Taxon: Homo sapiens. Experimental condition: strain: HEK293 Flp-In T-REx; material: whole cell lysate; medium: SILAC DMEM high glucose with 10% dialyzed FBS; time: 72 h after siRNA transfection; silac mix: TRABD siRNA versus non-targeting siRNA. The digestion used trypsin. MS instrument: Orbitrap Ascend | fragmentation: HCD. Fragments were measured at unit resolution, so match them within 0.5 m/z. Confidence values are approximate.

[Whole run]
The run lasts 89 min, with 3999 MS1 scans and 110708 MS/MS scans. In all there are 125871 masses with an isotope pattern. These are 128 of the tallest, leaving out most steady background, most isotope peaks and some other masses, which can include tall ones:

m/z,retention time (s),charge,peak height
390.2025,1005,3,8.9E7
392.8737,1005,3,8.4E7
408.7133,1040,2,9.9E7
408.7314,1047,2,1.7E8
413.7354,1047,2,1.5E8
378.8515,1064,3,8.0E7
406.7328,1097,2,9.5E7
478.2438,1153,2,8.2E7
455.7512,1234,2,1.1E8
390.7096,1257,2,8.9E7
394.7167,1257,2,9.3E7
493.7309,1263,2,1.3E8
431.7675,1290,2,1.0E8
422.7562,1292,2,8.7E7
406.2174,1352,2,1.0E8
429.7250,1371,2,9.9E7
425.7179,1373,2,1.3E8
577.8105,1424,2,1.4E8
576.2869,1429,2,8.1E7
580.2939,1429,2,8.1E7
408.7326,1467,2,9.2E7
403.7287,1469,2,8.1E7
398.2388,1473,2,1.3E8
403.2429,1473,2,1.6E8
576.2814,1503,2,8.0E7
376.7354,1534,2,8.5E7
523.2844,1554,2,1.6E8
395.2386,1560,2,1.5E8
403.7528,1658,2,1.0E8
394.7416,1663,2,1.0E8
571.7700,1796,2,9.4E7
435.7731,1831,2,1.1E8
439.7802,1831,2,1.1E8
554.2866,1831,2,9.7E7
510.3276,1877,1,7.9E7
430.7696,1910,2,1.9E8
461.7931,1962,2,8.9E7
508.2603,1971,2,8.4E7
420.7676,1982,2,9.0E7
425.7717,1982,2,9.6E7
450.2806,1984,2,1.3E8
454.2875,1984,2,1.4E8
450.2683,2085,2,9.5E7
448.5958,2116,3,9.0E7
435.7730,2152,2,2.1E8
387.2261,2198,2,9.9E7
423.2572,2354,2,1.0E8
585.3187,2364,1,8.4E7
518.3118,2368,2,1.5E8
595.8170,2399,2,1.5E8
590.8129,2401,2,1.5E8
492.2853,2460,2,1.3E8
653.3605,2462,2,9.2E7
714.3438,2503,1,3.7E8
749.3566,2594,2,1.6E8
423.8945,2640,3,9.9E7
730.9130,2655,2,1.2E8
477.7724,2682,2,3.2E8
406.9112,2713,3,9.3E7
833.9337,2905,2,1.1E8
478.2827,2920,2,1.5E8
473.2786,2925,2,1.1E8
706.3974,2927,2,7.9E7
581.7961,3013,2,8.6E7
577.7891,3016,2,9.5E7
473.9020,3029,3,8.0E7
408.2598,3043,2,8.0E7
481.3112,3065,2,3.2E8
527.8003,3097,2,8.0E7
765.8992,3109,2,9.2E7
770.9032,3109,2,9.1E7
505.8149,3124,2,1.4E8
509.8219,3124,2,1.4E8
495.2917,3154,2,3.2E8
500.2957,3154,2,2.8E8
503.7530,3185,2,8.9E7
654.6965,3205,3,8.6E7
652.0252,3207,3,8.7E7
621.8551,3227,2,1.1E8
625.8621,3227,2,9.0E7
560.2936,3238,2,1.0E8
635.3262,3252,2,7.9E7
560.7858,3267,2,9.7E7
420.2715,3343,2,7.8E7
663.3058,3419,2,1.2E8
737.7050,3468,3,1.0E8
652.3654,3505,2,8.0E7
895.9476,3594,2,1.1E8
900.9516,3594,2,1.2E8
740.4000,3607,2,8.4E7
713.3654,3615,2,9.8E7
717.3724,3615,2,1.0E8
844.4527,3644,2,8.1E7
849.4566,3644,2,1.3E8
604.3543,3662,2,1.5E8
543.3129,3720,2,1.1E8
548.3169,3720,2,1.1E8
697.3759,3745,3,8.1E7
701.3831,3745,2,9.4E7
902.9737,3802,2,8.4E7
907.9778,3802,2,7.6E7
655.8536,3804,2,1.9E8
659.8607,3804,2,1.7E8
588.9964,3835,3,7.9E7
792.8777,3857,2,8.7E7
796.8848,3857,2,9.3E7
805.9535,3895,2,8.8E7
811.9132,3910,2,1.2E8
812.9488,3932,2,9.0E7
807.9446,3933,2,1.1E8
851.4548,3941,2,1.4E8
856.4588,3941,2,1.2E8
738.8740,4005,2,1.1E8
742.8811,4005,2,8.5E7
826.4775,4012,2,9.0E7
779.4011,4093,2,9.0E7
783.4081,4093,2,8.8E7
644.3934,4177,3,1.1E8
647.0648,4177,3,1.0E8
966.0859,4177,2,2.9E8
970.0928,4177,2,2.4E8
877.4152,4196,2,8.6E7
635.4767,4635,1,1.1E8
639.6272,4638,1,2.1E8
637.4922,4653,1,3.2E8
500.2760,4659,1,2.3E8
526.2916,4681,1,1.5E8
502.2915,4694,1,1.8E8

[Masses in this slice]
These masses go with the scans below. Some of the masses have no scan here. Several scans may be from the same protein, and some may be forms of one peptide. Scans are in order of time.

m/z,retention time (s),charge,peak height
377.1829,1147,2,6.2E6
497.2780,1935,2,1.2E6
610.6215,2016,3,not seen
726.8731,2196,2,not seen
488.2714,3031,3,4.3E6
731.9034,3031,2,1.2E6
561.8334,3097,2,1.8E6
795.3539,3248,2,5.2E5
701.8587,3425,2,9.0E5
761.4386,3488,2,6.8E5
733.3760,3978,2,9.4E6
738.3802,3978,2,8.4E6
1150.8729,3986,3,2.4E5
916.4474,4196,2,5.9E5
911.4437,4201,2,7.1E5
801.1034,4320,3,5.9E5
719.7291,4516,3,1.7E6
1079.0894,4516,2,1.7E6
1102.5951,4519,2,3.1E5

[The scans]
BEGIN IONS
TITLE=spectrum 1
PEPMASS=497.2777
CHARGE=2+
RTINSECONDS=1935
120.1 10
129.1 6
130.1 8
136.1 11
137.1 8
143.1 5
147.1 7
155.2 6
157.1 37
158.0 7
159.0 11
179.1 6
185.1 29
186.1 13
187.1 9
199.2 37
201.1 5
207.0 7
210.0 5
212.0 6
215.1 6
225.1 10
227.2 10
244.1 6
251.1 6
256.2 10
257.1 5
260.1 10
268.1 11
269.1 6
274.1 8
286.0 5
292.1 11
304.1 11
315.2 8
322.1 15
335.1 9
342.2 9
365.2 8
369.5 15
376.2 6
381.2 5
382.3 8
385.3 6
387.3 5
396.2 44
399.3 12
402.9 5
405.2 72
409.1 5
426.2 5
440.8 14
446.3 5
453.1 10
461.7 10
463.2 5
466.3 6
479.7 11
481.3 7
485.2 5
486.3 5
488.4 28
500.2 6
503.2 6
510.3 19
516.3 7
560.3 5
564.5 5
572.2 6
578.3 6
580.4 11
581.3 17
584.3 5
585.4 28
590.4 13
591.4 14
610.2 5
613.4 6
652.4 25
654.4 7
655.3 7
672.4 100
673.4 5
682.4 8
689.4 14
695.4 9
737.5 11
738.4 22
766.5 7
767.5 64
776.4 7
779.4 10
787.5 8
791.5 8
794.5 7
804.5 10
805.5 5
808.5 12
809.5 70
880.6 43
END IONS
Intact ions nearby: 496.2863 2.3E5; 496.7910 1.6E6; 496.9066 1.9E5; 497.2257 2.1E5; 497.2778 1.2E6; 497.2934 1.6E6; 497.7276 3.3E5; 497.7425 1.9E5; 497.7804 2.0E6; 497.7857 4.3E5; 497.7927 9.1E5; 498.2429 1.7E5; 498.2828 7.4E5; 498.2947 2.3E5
Match: AIHSWLTR(+10) - firm
Protein: Proteasome subunit beta type-4 (PSMB4, P28070)
Interpreted peaks:
y5: 672.4
y6++ or b7++: 405.2
y6: 809.5
a2: 157.1
y1 or b2: 185.1
y4: 585.4
prec-H2O++: 488.4
b3: 322.1
y3: 399.3
b3-H2O: 304.1
imm(W): 159.0
b7-H2O or y6-H2O: 791.5
y3-NH3: 382.3
y5-NH3: 655.3
y5-H2O: 654.4
y5 iso1: 673.4

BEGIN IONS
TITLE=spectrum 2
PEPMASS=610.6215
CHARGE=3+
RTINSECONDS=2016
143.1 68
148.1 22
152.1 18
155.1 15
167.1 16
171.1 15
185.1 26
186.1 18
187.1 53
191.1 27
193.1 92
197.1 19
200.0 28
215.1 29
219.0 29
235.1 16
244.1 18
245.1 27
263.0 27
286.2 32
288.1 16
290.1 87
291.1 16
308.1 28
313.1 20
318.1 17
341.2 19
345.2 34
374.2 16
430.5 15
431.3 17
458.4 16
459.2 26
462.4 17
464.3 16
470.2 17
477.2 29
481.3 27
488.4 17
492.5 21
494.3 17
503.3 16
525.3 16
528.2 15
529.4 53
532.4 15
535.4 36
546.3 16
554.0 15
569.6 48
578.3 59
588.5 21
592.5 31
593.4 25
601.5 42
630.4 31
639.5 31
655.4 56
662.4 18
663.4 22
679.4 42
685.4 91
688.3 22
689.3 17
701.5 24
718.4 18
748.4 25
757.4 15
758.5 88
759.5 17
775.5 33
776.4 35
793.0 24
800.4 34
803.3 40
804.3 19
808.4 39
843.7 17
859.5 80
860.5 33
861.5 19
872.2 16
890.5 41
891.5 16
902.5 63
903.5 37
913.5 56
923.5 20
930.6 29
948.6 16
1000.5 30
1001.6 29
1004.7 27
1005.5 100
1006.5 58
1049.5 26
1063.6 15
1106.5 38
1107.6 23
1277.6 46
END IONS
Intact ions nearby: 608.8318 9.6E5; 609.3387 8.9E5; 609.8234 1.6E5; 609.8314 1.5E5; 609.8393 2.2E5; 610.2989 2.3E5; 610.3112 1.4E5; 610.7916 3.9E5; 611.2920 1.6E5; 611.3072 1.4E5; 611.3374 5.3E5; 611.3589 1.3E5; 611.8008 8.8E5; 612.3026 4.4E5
Match: SGTLGHPGSLDETTYER(+10) - firm
Protein: Frataxin, mitochondrial (FXN, Q16595)
Interpreted peaks:
y4: 578.3
y14+++: 529.4
y11: 1277.6
y5: 679.4
y6: 808.4
y11++: 639.5
y3: 477.2
y3-H2O: 459.2
y1: 185.1
y14++: 793.0
y7: 923.5
b4-H2O: 341.2
y5-NH3: 662.4
y15++: 843.7
y7++: 462.4
y16++: 872.2
y1-H2O: 167.1

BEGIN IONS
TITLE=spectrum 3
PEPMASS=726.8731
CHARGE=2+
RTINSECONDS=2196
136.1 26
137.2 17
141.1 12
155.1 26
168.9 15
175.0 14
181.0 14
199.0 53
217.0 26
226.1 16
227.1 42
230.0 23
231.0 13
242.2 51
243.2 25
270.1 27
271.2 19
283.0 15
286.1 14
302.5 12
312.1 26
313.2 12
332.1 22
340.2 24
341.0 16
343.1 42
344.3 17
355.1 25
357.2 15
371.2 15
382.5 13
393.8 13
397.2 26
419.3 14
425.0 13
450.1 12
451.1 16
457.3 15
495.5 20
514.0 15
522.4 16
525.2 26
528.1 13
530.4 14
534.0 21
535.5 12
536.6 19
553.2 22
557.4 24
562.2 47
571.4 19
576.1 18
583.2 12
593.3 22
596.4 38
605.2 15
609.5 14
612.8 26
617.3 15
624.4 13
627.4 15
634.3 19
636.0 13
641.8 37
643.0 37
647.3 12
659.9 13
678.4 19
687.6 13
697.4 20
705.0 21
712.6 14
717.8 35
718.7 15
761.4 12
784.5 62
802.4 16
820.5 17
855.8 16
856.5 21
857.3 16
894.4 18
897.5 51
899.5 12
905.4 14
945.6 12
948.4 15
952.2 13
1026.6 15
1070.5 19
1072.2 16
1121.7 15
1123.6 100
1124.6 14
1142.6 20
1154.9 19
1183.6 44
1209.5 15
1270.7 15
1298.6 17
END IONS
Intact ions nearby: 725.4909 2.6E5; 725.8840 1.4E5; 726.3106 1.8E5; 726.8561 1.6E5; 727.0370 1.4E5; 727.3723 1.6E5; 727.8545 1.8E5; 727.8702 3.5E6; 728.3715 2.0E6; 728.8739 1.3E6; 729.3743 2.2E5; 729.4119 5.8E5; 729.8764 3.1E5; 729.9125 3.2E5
Match: ESLPELSTAQQNK(+8) - firm
Protein: COP9 signalosome complex subunit 7b (COPS7B, Q9H9Q2)
Interpreted peaks:
y10: 1123.6
y7: 784.5
b2-H2O: 199.0
y8: 897.5
y10++: 562.2
y5: 596.4
prec-H2O++: 717.8
y3: 397.2
y1: 155.1
b2: 217.0
b3-H2O: 312.1
y4: 525.2
y6: 697.4
b12: 1298.6
y9++: 514.0
y9: 1026.6
y10 iso1: 1124.6

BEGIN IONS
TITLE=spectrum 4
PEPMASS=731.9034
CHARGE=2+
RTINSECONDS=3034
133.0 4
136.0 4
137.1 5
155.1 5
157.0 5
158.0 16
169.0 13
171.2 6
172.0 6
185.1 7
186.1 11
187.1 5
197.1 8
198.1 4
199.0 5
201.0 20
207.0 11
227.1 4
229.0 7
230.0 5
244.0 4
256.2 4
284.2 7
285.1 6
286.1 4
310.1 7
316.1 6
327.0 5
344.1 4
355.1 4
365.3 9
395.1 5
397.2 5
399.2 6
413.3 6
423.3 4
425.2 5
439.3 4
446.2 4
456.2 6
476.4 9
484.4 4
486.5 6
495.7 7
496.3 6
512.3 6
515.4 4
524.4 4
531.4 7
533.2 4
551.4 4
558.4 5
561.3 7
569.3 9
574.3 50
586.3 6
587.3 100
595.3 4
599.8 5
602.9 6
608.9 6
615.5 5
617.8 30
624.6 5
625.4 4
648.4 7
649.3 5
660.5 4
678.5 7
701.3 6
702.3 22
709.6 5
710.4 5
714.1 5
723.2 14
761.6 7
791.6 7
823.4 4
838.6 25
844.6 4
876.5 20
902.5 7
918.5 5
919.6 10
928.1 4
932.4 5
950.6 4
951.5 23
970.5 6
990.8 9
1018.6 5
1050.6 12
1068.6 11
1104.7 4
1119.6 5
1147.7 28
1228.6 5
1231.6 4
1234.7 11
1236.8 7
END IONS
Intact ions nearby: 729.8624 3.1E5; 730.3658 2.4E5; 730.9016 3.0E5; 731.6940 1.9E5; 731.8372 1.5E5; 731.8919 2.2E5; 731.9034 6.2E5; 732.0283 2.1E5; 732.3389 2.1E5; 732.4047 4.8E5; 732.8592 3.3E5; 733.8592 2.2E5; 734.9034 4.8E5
Match: DISPVLK(+8)DPASFR(+10) - firm
Protein: Adenine phosphoribosyltransferase (APRT, P07741)
Interpreted peaks:
y5: 587.3
y10++: 574.3
y11++: 617.8
y10: 1147.7
y7: 838.6
y8: 951.5
y6: 702.3
b8: 876.5
a2: 201.0
prec-H2O++: 723.2
y9: 1050.6
y11: 1234.7
y5-H2O: 569.3
y8++: 476.4
y1: 185.1
b7: 761.6
b3: 316.1
b4: 413.3
b5: 512.3
b6: 625.4
a5: 484.4

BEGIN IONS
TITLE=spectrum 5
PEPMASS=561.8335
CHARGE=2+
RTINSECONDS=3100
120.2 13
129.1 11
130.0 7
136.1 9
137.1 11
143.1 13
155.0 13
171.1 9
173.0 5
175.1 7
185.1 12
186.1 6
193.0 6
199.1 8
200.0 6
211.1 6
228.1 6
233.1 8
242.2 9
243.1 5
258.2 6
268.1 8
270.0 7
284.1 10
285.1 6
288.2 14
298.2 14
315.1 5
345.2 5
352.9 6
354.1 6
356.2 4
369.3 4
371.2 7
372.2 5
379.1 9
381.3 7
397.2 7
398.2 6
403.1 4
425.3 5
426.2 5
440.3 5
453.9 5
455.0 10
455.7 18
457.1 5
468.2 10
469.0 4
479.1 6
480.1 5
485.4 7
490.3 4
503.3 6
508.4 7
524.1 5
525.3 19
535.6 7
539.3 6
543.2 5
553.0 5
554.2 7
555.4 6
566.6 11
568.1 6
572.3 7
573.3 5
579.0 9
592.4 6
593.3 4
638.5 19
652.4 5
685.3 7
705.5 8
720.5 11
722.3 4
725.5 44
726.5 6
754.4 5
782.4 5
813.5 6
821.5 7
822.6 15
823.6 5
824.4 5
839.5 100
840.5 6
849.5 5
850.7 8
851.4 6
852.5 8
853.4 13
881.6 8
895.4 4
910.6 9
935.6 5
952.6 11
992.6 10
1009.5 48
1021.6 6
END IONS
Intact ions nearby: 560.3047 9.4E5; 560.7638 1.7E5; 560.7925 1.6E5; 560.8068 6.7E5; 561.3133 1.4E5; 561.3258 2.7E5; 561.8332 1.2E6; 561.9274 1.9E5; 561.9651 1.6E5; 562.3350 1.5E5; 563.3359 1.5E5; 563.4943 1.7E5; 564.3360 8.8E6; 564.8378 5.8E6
Match: LGINSLQELK(+8) - firm
Protein: Tumor protein D52 (TPD52, P55327)
Interpreted peaks:
y7: 839.5
y9: 1009.5
y6: 725.5
y5: 638.5
y4: 525.3
y7-NH3: 822.6
a2: 143.1
y1: 155.0
y1-H2O: 137.1
y8: 952.6
y9-NH3: 992.6
b3: 284.1
b5-NH3: 468.2
b2: 171.1
y2: 268.1
y3: 397.2
b5: 485.4
y7-H2O: 821.5
b4-NH3: 381.3
y7 iso1: 840.5
y8-NH3: 935.6
y7-NH3 iso1: 823.6

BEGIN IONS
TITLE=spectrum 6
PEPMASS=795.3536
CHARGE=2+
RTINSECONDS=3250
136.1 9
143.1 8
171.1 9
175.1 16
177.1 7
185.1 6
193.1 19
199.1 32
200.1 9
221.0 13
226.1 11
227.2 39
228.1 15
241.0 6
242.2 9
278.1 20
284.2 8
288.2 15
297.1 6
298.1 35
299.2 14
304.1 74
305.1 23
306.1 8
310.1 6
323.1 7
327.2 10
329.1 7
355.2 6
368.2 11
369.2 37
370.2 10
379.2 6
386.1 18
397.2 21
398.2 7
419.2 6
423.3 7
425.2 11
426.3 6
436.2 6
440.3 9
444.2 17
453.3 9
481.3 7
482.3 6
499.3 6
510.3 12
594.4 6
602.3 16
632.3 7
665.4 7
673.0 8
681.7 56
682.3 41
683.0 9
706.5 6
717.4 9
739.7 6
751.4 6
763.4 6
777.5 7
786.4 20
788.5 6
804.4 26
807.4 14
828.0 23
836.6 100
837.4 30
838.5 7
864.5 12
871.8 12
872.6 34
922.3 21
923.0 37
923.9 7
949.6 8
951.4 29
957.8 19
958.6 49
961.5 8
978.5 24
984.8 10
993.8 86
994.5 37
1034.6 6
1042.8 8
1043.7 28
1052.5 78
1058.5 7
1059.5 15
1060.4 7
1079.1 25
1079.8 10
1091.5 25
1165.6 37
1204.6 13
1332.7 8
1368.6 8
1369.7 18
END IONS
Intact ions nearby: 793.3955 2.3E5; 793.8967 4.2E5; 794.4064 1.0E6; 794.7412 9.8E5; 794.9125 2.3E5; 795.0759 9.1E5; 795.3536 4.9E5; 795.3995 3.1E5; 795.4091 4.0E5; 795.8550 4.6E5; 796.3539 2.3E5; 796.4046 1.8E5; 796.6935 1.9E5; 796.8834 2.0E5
Match: GYGFITFSDSEC(cam)AK(+8) - firm
Protein: RNA-binding protein 39 (RBM39, Q14498)
Interpreted peaks:
y9: 1052.5
y10: 1165.6
y8: 951.4
y7: 804.4
a4: 397.2
b3: 278.1
a2: 193.1
y12: 1369.7
y3: 386.1
y5: 602.3
b2: 221.0
b11: 1204.6
a5: 510.3
b4: 425.2
y3-H2O: 368.2
y2: 226.1
imm(Y): 136.1
y6: 717.4

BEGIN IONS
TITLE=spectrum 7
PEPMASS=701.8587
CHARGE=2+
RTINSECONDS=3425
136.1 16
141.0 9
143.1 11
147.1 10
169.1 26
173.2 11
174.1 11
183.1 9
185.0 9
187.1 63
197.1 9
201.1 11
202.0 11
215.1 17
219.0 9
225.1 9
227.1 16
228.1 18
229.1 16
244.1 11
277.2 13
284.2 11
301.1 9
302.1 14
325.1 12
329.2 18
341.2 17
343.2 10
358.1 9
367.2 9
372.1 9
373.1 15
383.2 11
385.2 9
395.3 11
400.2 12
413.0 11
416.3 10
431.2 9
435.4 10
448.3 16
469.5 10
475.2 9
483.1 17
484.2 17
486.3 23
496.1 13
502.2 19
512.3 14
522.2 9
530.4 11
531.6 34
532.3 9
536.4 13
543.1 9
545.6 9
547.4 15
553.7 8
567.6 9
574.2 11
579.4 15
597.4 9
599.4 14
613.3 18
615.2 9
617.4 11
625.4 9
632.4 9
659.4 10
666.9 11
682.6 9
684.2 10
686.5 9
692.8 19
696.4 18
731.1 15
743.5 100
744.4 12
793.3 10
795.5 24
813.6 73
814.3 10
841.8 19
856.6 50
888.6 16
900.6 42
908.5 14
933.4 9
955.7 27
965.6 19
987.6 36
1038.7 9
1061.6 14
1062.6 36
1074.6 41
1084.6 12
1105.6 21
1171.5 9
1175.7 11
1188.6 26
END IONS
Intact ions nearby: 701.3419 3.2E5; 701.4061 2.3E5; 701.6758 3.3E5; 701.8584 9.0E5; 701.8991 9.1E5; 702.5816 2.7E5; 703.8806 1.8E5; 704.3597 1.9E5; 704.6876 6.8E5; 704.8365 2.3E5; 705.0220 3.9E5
Match: DVNSSSPVMLAFK(+8) - firm
Protein: Translin-associated protein X (TSNAX, Q99598)
Interpreted peaks:
y7: 813.6
a2: 187.1
y8: 900.6
y10: 1074.6
y9: 987.6
y11: 1188.6
y4: 486.3
prec-H2O++: 692.8
b3: 329.2
b2: 215.1
y3: 373.1
y5-H2O: 599.4
y2: 302.1
y5: 617.4
y2-H2O: 284.2
b4: 416.3
b2-H2O: 197.1
a5: 475.2
a3: 301.1

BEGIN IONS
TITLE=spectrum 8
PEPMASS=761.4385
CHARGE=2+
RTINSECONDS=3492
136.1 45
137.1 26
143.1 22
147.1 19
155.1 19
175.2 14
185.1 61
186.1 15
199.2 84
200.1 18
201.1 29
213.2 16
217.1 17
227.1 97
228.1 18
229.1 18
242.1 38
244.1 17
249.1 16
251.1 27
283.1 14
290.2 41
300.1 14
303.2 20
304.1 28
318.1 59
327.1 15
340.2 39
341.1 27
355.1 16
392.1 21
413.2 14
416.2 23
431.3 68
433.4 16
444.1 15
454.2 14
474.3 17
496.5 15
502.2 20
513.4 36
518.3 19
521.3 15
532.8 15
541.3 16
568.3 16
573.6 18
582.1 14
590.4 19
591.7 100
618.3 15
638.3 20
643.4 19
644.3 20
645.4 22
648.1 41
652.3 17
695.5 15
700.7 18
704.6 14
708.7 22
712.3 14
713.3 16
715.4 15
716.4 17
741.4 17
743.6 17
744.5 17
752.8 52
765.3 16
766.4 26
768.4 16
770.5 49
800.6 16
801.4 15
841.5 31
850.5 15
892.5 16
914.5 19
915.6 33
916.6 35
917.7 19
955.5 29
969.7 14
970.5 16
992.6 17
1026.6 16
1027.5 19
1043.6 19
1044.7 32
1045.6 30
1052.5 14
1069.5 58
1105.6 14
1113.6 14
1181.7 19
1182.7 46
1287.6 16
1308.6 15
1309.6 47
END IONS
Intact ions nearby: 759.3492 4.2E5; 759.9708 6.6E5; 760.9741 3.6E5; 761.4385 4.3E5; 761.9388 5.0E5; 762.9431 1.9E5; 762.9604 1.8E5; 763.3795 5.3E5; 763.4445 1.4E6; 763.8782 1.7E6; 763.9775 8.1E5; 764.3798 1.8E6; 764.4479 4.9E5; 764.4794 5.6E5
Match: LLLINNAGSLGDVSK(+8) - firm
Protein: Sepiapterin reductase (SPR, P35270)
Interpreted peaks:
b2: 227.1
a2: 199.2
y11: 1069.5
prec-H2O++: 752.8
y8: 770.5
y12: 1182.7
b3: 340.2
y2: 242.1
y5: 513.4
y9: 841.5
y10: 955.5
y1: 155.1
b12: 1181.7
y7: 713.3

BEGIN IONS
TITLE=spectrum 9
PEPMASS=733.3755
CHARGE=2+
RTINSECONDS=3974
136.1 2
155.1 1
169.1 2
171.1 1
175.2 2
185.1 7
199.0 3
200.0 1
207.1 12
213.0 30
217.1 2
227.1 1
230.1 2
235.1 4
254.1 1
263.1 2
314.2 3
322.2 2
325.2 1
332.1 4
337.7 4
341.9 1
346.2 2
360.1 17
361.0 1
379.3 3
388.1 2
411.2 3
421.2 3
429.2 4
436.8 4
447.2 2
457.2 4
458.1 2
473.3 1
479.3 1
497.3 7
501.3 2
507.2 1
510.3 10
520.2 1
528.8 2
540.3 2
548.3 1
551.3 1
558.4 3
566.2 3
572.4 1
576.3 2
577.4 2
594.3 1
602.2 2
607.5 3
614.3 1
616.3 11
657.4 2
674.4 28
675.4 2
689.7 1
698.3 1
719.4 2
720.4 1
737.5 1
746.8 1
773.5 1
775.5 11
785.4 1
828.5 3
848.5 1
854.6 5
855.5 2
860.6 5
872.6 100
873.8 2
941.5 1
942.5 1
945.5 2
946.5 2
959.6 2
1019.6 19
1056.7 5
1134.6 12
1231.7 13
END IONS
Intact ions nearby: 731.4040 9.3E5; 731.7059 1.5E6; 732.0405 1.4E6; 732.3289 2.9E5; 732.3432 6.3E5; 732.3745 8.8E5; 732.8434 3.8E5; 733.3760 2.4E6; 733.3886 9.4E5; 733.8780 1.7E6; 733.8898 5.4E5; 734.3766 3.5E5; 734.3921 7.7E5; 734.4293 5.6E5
Match: SFPDFPTPGVVFR - firm
Protein: Adenine phosphoribosyltransferase (APRT, P07741)
Interpreted peaks:
y8: 872.6
y6: 674.4
y9: 1019.6
y11: 1231.7
y10: 1134.6
a2: 207.1
y11++: 616.3
y7: 775.5
y9++: 510.3
y8-H2O: 854.6
b3: 332.1
y6++: 337.7
y8++: 436.8
b4-H2O: 429.2
b2: 235.1
y7-H2O++: 379.3
y11-H2O++: 607.5
b3-H2O: 314.2
a5: 566.2
y3: 421.2
y5: 577.4
b9: 946.5
y6-NH3: 657.4
y6 iso1: 675.4

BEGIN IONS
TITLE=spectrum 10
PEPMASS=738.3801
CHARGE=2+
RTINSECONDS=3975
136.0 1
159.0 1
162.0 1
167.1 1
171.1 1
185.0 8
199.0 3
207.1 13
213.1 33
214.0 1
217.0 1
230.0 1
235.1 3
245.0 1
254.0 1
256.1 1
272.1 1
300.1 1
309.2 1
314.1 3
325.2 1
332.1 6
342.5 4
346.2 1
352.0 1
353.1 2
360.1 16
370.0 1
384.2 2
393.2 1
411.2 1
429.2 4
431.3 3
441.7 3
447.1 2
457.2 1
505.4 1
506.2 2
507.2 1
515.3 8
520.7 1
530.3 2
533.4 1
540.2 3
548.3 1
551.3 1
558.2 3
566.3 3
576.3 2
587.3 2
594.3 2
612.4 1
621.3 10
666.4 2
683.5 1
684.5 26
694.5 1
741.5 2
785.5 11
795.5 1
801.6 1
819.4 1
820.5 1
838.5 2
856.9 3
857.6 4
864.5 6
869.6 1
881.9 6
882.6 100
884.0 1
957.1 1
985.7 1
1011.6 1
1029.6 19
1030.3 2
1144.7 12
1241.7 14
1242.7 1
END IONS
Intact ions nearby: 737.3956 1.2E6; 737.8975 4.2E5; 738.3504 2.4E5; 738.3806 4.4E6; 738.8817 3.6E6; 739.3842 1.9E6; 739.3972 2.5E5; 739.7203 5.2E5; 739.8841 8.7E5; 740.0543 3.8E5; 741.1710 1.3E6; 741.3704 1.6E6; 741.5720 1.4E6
Against scan 9, this peptide measures about 10.01 Da heavier. The peaks in common include scan 9's b2. Moved by the same mass: scan 9's y3 to 431.3, y5 to 587.3, y6 to 684.5, y7 to 785.5, y8 to 882.6.
Match: SFPDFPTPGVVFR(+10) - firm
Protein: Adenine phosphoribosyltransferase (APRT, P07741)
Interpreted peaks:
y8: 882.6
y6: 684.5
y9: 1029.6
y11: 1241.7
a2: 207.1
y10 or b11: 1144.7
y7: 785.5
y11++: 621.3
y9++: 515.3
y1: 185.0
y8-H2O: 864.5
b4-H2O: 429.2
b2: 235.1
y3: 431.3
a5: 566.3
y8++: 441.7
y5: 587.3
b4: 447.1
y11 iso1: 1242.7

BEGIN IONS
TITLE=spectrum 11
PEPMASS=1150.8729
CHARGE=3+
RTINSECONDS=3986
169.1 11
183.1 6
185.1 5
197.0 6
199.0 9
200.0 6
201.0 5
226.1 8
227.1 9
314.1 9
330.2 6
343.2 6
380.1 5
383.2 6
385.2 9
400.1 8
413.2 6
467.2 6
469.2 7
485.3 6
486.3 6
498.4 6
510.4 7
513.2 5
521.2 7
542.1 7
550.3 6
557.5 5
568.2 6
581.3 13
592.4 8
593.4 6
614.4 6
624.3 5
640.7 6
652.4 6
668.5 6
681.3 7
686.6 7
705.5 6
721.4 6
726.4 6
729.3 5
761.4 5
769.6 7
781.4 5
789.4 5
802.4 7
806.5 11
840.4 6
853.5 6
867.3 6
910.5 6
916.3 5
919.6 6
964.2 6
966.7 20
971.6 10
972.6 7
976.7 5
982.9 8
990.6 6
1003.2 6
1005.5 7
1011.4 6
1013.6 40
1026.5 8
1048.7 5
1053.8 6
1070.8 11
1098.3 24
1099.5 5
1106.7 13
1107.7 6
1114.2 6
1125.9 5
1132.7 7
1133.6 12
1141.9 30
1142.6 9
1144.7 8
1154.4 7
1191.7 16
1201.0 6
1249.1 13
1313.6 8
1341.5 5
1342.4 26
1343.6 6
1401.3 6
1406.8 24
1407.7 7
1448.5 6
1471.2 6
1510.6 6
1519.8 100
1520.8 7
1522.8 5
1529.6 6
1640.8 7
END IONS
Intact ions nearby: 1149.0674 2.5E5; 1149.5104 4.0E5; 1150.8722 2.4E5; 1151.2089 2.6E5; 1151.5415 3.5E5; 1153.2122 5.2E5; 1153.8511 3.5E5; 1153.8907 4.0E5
Match: TDPVPEEGEDVAATISATETLSEEEQEELR(+10)R(+10) - firm
Protein: Tumor protein D52 (TPD52, P55327)
Interpreted peaks:
y27++: 1519.8
y27+++: 1013.6
y20++: 1141.9
y24++: 1342.4
y25++: 1406.8
y21++: 1191.7
y22++: 1249.1
y19++: 1106.7
y18++: 1070.8
b16++: 806.5
a4 or b7++: 385.2
b2-H2O: 199.0
b3: 314.1
b5: 510.4
b4: 413.2
y26++: 1471.2
y1: 185.1

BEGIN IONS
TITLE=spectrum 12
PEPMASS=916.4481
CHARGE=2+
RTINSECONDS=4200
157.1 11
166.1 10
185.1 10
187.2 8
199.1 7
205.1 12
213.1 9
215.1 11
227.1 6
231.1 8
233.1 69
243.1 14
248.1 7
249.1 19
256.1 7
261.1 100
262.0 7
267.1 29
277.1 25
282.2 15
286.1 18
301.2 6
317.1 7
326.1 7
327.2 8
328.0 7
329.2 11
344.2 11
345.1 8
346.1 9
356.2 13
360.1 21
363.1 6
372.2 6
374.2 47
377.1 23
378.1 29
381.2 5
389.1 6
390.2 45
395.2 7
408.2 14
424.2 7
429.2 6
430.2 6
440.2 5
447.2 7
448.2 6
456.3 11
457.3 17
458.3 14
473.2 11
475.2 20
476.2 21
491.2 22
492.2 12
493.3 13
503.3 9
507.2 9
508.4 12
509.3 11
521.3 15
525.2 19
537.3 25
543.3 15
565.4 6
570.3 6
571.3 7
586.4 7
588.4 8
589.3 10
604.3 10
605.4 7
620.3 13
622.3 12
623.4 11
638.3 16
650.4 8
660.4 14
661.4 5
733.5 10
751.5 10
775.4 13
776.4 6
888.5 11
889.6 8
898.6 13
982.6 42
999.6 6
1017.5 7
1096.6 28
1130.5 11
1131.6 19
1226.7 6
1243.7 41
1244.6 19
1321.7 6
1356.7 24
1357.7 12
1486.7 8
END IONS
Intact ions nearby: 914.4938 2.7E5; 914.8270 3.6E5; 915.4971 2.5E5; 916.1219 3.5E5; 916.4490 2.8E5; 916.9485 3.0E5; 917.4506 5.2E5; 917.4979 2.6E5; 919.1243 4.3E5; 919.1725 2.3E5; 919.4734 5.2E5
Match: SC(cam)EVLFNPFDDIIPR(+10) - firm
Protein: Spliceosome-associated protein CWC27 homolog (CWC27, Q6UX04)
Interpreted peaks:
y8: 982.6
y10: 1243.7
y9: 1096.6
y11: 1356.7
b3: 377.1
b4: 476.2
y10 iso1: 1244.6
y2: 282.2
y11 iso1: 1357.7
y10++: 622.3
y4: 508.4
y5: 623.4
y1: 185.1
b5: 589.3
b2-NH3: 231.1
b2: 248.1
y3: 395.2
b5-H2O: 571.3
y10-NH3: 1226.7

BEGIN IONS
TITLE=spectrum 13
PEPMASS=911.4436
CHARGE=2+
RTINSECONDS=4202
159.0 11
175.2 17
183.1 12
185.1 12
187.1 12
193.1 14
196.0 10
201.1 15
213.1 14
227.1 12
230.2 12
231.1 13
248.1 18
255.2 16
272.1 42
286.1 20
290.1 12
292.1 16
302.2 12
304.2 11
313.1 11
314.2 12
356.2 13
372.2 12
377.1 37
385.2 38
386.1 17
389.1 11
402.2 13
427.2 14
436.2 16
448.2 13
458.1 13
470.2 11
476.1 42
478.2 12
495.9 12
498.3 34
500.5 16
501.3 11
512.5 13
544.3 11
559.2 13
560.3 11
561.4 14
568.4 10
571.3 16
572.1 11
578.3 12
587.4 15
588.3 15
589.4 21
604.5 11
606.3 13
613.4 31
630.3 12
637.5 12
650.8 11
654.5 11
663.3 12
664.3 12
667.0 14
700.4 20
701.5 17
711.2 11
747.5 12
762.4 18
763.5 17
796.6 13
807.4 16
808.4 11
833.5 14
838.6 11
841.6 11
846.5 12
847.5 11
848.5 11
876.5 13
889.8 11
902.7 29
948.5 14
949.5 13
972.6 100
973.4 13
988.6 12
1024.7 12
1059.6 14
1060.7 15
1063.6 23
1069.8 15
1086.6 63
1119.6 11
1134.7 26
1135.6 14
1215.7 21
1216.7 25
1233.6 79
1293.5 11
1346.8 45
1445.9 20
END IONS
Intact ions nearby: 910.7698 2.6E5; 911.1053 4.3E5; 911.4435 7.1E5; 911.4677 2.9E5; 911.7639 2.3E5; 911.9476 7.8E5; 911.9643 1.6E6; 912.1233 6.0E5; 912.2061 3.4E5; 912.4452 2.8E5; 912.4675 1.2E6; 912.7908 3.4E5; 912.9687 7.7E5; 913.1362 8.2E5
Compared with scan 12, this peptide measures about 10.01 Da lighter. Recurring here: that scan's b2, b3, b4 and b5. Moved by the same mass: that scan's y1 to 175.2, y2 to 272.1, y3 to 385.2, y4 to 498.3, y5 to 613.4.
Match: SC(cam)EVLFNPFDDIIPR - firm
Protein: Spliceosome-associated protein CWC27 homolog (CWC27, Q6UX04)
Interpreted peaks:
y8: 972.6
y10: 1233.6
y9: 1086.6
y11: 1346.8
y2: 272.1
b4: 476.1
y3: 385.2
b3: 377.1
y4: 498.3
y5: 613.4
prec-H2O++: 902.7
b5: 589.4
y10-H2O: 1215.7
y12: 1445.9
b2: 248.1
y1: 175.2
b5-H2O: 571.3
y2-NH3: 255.2
a4: 448.2
b4-H2O: 458.1
y8 iso1: 973.4
b2-H2O: 230.2

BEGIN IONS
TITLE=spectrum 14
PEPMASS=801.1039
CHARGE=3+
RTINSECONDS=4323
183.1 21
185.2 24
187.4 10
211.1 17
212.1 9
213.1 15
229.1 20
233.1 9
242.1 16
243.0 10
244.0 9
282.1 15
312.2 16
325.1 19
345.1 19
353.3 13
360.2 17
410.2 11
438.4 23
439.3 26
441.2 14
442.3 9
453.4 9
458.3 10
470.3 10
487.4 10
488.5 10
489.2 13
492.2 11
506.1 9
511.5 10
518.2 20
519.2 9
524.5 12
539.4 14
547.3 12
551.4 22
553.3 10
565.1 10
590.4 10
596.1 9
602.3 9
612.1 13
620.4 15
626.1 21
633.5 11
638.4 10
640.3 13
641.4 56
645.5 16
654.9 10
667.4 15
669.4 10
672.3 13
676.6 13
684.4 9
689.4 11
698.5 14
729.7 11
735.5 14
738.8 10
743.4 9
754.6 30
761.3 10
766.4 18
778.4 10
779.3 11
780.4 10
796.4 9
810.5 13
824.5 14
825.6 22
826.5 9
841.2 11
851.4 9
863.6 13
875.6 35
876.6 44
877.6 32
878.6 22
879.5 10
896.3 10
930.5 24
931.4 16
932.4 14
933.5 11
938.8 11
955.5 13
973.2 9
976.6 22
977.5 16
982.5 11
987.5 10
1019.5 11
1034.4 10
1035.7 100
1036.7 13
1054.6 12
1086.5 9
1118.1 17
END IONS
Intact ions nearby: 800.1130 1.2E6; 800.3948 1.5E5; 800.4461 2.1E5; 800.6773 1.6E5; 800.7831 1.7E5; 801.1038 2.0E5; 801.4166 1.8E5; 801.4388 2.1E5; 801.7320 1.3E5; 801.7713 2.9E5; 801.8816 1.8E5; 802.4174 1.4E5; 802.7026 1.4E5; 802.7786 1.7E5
Match: GIAYVEFVDVSSVPLAIGLTGQR(+10) - firm
Protein: RNA-binding protein 39 (RBM39, Q14498)
Interpreted peaks:
y10: 1035.7
y6: 641.4
y7: 754.6
y1: 185.2
y8: 825.6
b9-H2O: 976.6
b9-H2O iso1: 977.5
b16++: 824.5
y3-NH3: 353.3
y10 iso1: 1036.7
y13++: 654.9
y8 iso1: 826.5

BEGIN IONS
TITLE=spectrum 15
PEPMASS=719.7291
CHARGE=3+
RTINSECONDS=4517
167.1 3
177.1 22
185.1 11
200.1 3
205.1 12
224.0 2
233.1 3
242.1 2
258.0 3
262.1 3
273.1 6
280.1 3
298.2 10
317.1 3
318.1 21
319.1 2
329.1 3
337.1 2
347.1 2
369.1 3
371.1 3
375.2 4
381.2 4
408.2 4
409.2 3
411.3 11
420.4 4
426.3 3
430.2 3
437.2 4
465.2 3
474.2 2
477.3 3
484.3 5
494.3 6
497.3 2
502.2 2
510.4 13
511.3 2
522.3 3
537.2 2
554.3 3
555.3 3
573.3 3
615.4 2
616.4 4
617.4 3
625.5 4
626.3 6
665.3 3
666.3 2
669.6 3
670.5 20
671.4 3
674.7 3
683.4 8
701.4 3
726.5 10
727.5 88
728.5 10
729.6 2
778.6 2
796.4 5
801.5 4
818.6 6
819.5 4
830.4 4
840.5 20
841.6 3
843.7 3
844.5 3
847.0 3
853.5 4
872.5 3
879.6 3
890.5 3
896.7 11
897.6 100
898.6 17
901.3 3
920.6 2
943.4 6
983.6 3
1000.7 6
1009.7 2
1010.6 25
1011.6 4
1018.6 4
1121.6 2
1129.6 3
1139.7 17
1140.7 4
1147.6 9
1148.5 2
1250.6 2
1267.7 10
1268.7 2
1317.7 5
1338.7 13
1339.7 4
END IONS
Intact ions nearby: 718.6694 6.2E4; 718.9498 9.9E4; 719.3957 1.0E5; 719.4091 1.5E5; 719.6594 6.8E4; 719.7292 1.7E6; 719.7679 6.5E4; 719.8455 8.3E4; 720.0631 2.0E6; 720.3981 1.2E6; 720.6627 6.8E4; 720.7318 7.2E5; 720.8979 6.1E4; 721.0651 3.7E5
Match: GFLFGPSLAQELGLGC(cam)VLIR(+10) - firm
Protein: Adenine phosphoribosyltransferase (APRT, P07741)
Interpreted peaks:
y8: 897.6
y6: 727.5
y9: 1010.6
a2: 177.1
b3: 318.1
y7: 840.5
y5: 670.5
y8 iso1: 898.6
y10: 1139.7
y12: 1338.7
y4: 510.4
b2: 205.1
y3: 411.3
y1: 185.1
y11: 1267.7
y2: 298.2
y13++: 726.5
y6 iso1: 728.5
b11: 1147.6
y15++: 818.6
b13: 1317.7
y9 iso1: 1011.6
b10: 1018.6
b8-H2O: 801.5
y10 iso1: 1140.7
y12 iso1: 1339.7
b9: 890.5
b4: 465.2
b9-H2O: 872.5
b11-H2O: 1129.6
y16++: 847.0
b5: 522.3
y7 iso1: 841.6
y1-H2O: 167.1
y5 iso1: 671.4
y4 iso1: 511.3
b11 iso1: 1148.5
y17++: 920.6
y11 iso1: 1268.7

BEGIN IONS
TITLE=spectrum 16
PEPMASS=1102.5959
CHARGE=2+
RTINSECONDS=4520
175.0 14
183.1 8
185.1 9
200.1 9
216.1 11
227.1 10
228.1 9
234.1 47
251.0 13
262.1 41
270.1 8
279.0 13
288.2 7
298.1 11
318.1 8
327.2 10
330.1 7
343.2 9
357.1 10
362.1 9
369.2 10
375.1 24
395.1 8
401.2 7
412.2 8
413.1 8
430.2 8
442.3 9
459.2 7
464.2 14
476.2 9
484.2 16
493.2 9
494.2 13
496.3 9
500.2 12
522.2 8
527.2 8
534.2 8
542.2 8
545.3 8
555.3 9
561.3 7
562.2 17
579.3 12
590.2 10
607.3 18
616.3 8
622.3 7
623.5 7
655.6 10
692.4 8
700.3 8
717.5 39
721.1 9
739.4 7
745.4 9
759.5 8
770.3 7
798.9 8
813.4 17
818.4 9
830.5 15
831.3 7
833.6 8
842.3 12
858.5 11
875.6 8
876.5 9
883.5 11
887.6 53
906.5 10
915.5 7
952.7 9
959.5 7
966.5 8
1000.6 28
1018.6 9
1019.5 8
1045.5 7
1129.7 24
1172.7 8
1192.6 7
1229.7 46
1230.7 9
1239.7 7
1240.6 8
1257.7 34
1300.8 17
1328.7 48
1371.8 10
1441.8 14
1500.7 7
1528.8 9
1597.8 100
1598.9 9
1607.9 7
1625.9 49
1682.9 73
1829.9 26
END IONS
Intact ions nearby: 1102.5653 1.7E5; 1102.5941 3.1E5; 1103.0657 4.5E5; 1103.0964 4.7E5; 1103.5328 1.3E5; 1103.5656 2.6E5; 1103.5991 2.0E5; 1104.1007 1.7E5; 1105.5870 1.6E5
Match: (cam)-GFLFGPSLAQELGLGC(cam)VLIR - fair
Protein: Adenine phosphoribosyltransferase (APRT, P07741), if the peptide is right
Interpreted peaks:
y16: 1682.9
y8: 887.6
y15: 1625.9
y12: 1328.7
a2: 234.1
b2: 262.1
y6: 717.5
y11: 1257.7
y9: 1000.6
y17: 1829.9
b3: 375.1
y10: 1129.7
y7-NH3 or y15++: 813.4
y7: 830.5
y1: 175.0
y13: 1441.8
a4: 494.2
y4: 500.2
b5: 579.3
b8-H2O: 858.5
b3-H2O: 357.1
b7-H2O: 745.4
b8: 876.5
y14: 1528.8
y6-NH3: 700.3
y2-H2O: 270.1
y11-NH3: 1240.6
b4: 522.2
y17++: 915.5
y3: 401.2
y19++: 1045.5
b5-H2O: 561.3
y15-H2O: 1607.9
y11-H2O: 1239.7
y2: 288.2
y7 iso1: 831.3

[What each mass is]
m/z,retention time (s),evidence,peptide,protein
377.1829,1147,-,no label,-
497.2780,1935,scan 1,AIHSWLTR(+10),PSMB4
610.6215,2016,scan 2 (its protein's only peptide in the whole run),SGTLGHPGSLDETTYER(+10),FXN (rests on one peptide)
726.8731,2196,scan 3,ESLPELSTAQQNK(+8),COPS7B
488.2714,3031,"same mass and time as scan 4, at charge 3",DISPVLK(+8)DPASFR(+10),APRT
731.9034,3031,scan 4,DISPVLK(+8)DPASFR(+10),APRT
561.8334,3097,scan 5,LGINSLQELK(+8),TPD52
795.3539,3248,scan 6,GYGFITFSDSEC(cam)AK(+8),RBM39
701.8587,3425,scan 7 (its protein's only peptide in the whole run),DVNSSSPVMLAFK(+8),TSNAX (rests on one peptide)
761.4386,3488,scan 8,LLLINNAGSLGDVSK(+8),SPR
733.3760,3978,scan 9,SFPDFPTPGVVFR,APRT
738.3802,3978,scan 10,SFPDFPTPGVVFR(+10),APRT
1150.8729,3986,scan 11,TDPVPEEGEDVAATISATETLSEEEQEELR(+10)R(+10),TPD52
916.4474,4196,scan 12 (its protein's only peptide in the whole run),SC(cam)EVLFNPFDDIIPR(+10),CWC27 (rests on one peptide)
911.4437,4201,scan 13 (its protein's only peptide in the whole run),SC(cam)EVLFNPFDDIIPR,CWC27 (rests on one peptide)
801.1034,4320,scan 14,GIAYVEFVDVSSVPLAIGLTGQR(+10),RBM39
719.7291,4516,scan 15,GFLFGPSLAQELGLGC(cam)VLIR(+10),APRT
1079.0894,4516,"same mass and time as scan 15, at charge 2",GFLFGPSLAQELGLGC(cam)VLIR(+10),APRT
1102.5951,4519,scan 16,(cam)-GFLFGPSLAQELGLGC(cam)VLIR (uncertain),"APRT, if the peptide is right"

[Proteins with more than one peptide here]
- Scans 4, 9, 10 and 15: 3 peptides of Adenine phosphoribosyltransferase (APRT, P07741). These scans cover residues 15-40 and 68-87 of its 180 residues. Scan 16 may belong here too.
- Scans 5 and 11: 2 peptides of Tumor protein D52 (TPD52, P55327). These scans cover residues 51-81 and 111-120 of its 224 residues.
- Scans 6 and 14: 2 peptides of RNA-binding protein 39 (RBM39, Q14498). These scans cover residues 195-217 and 292-305 of its 530 residues.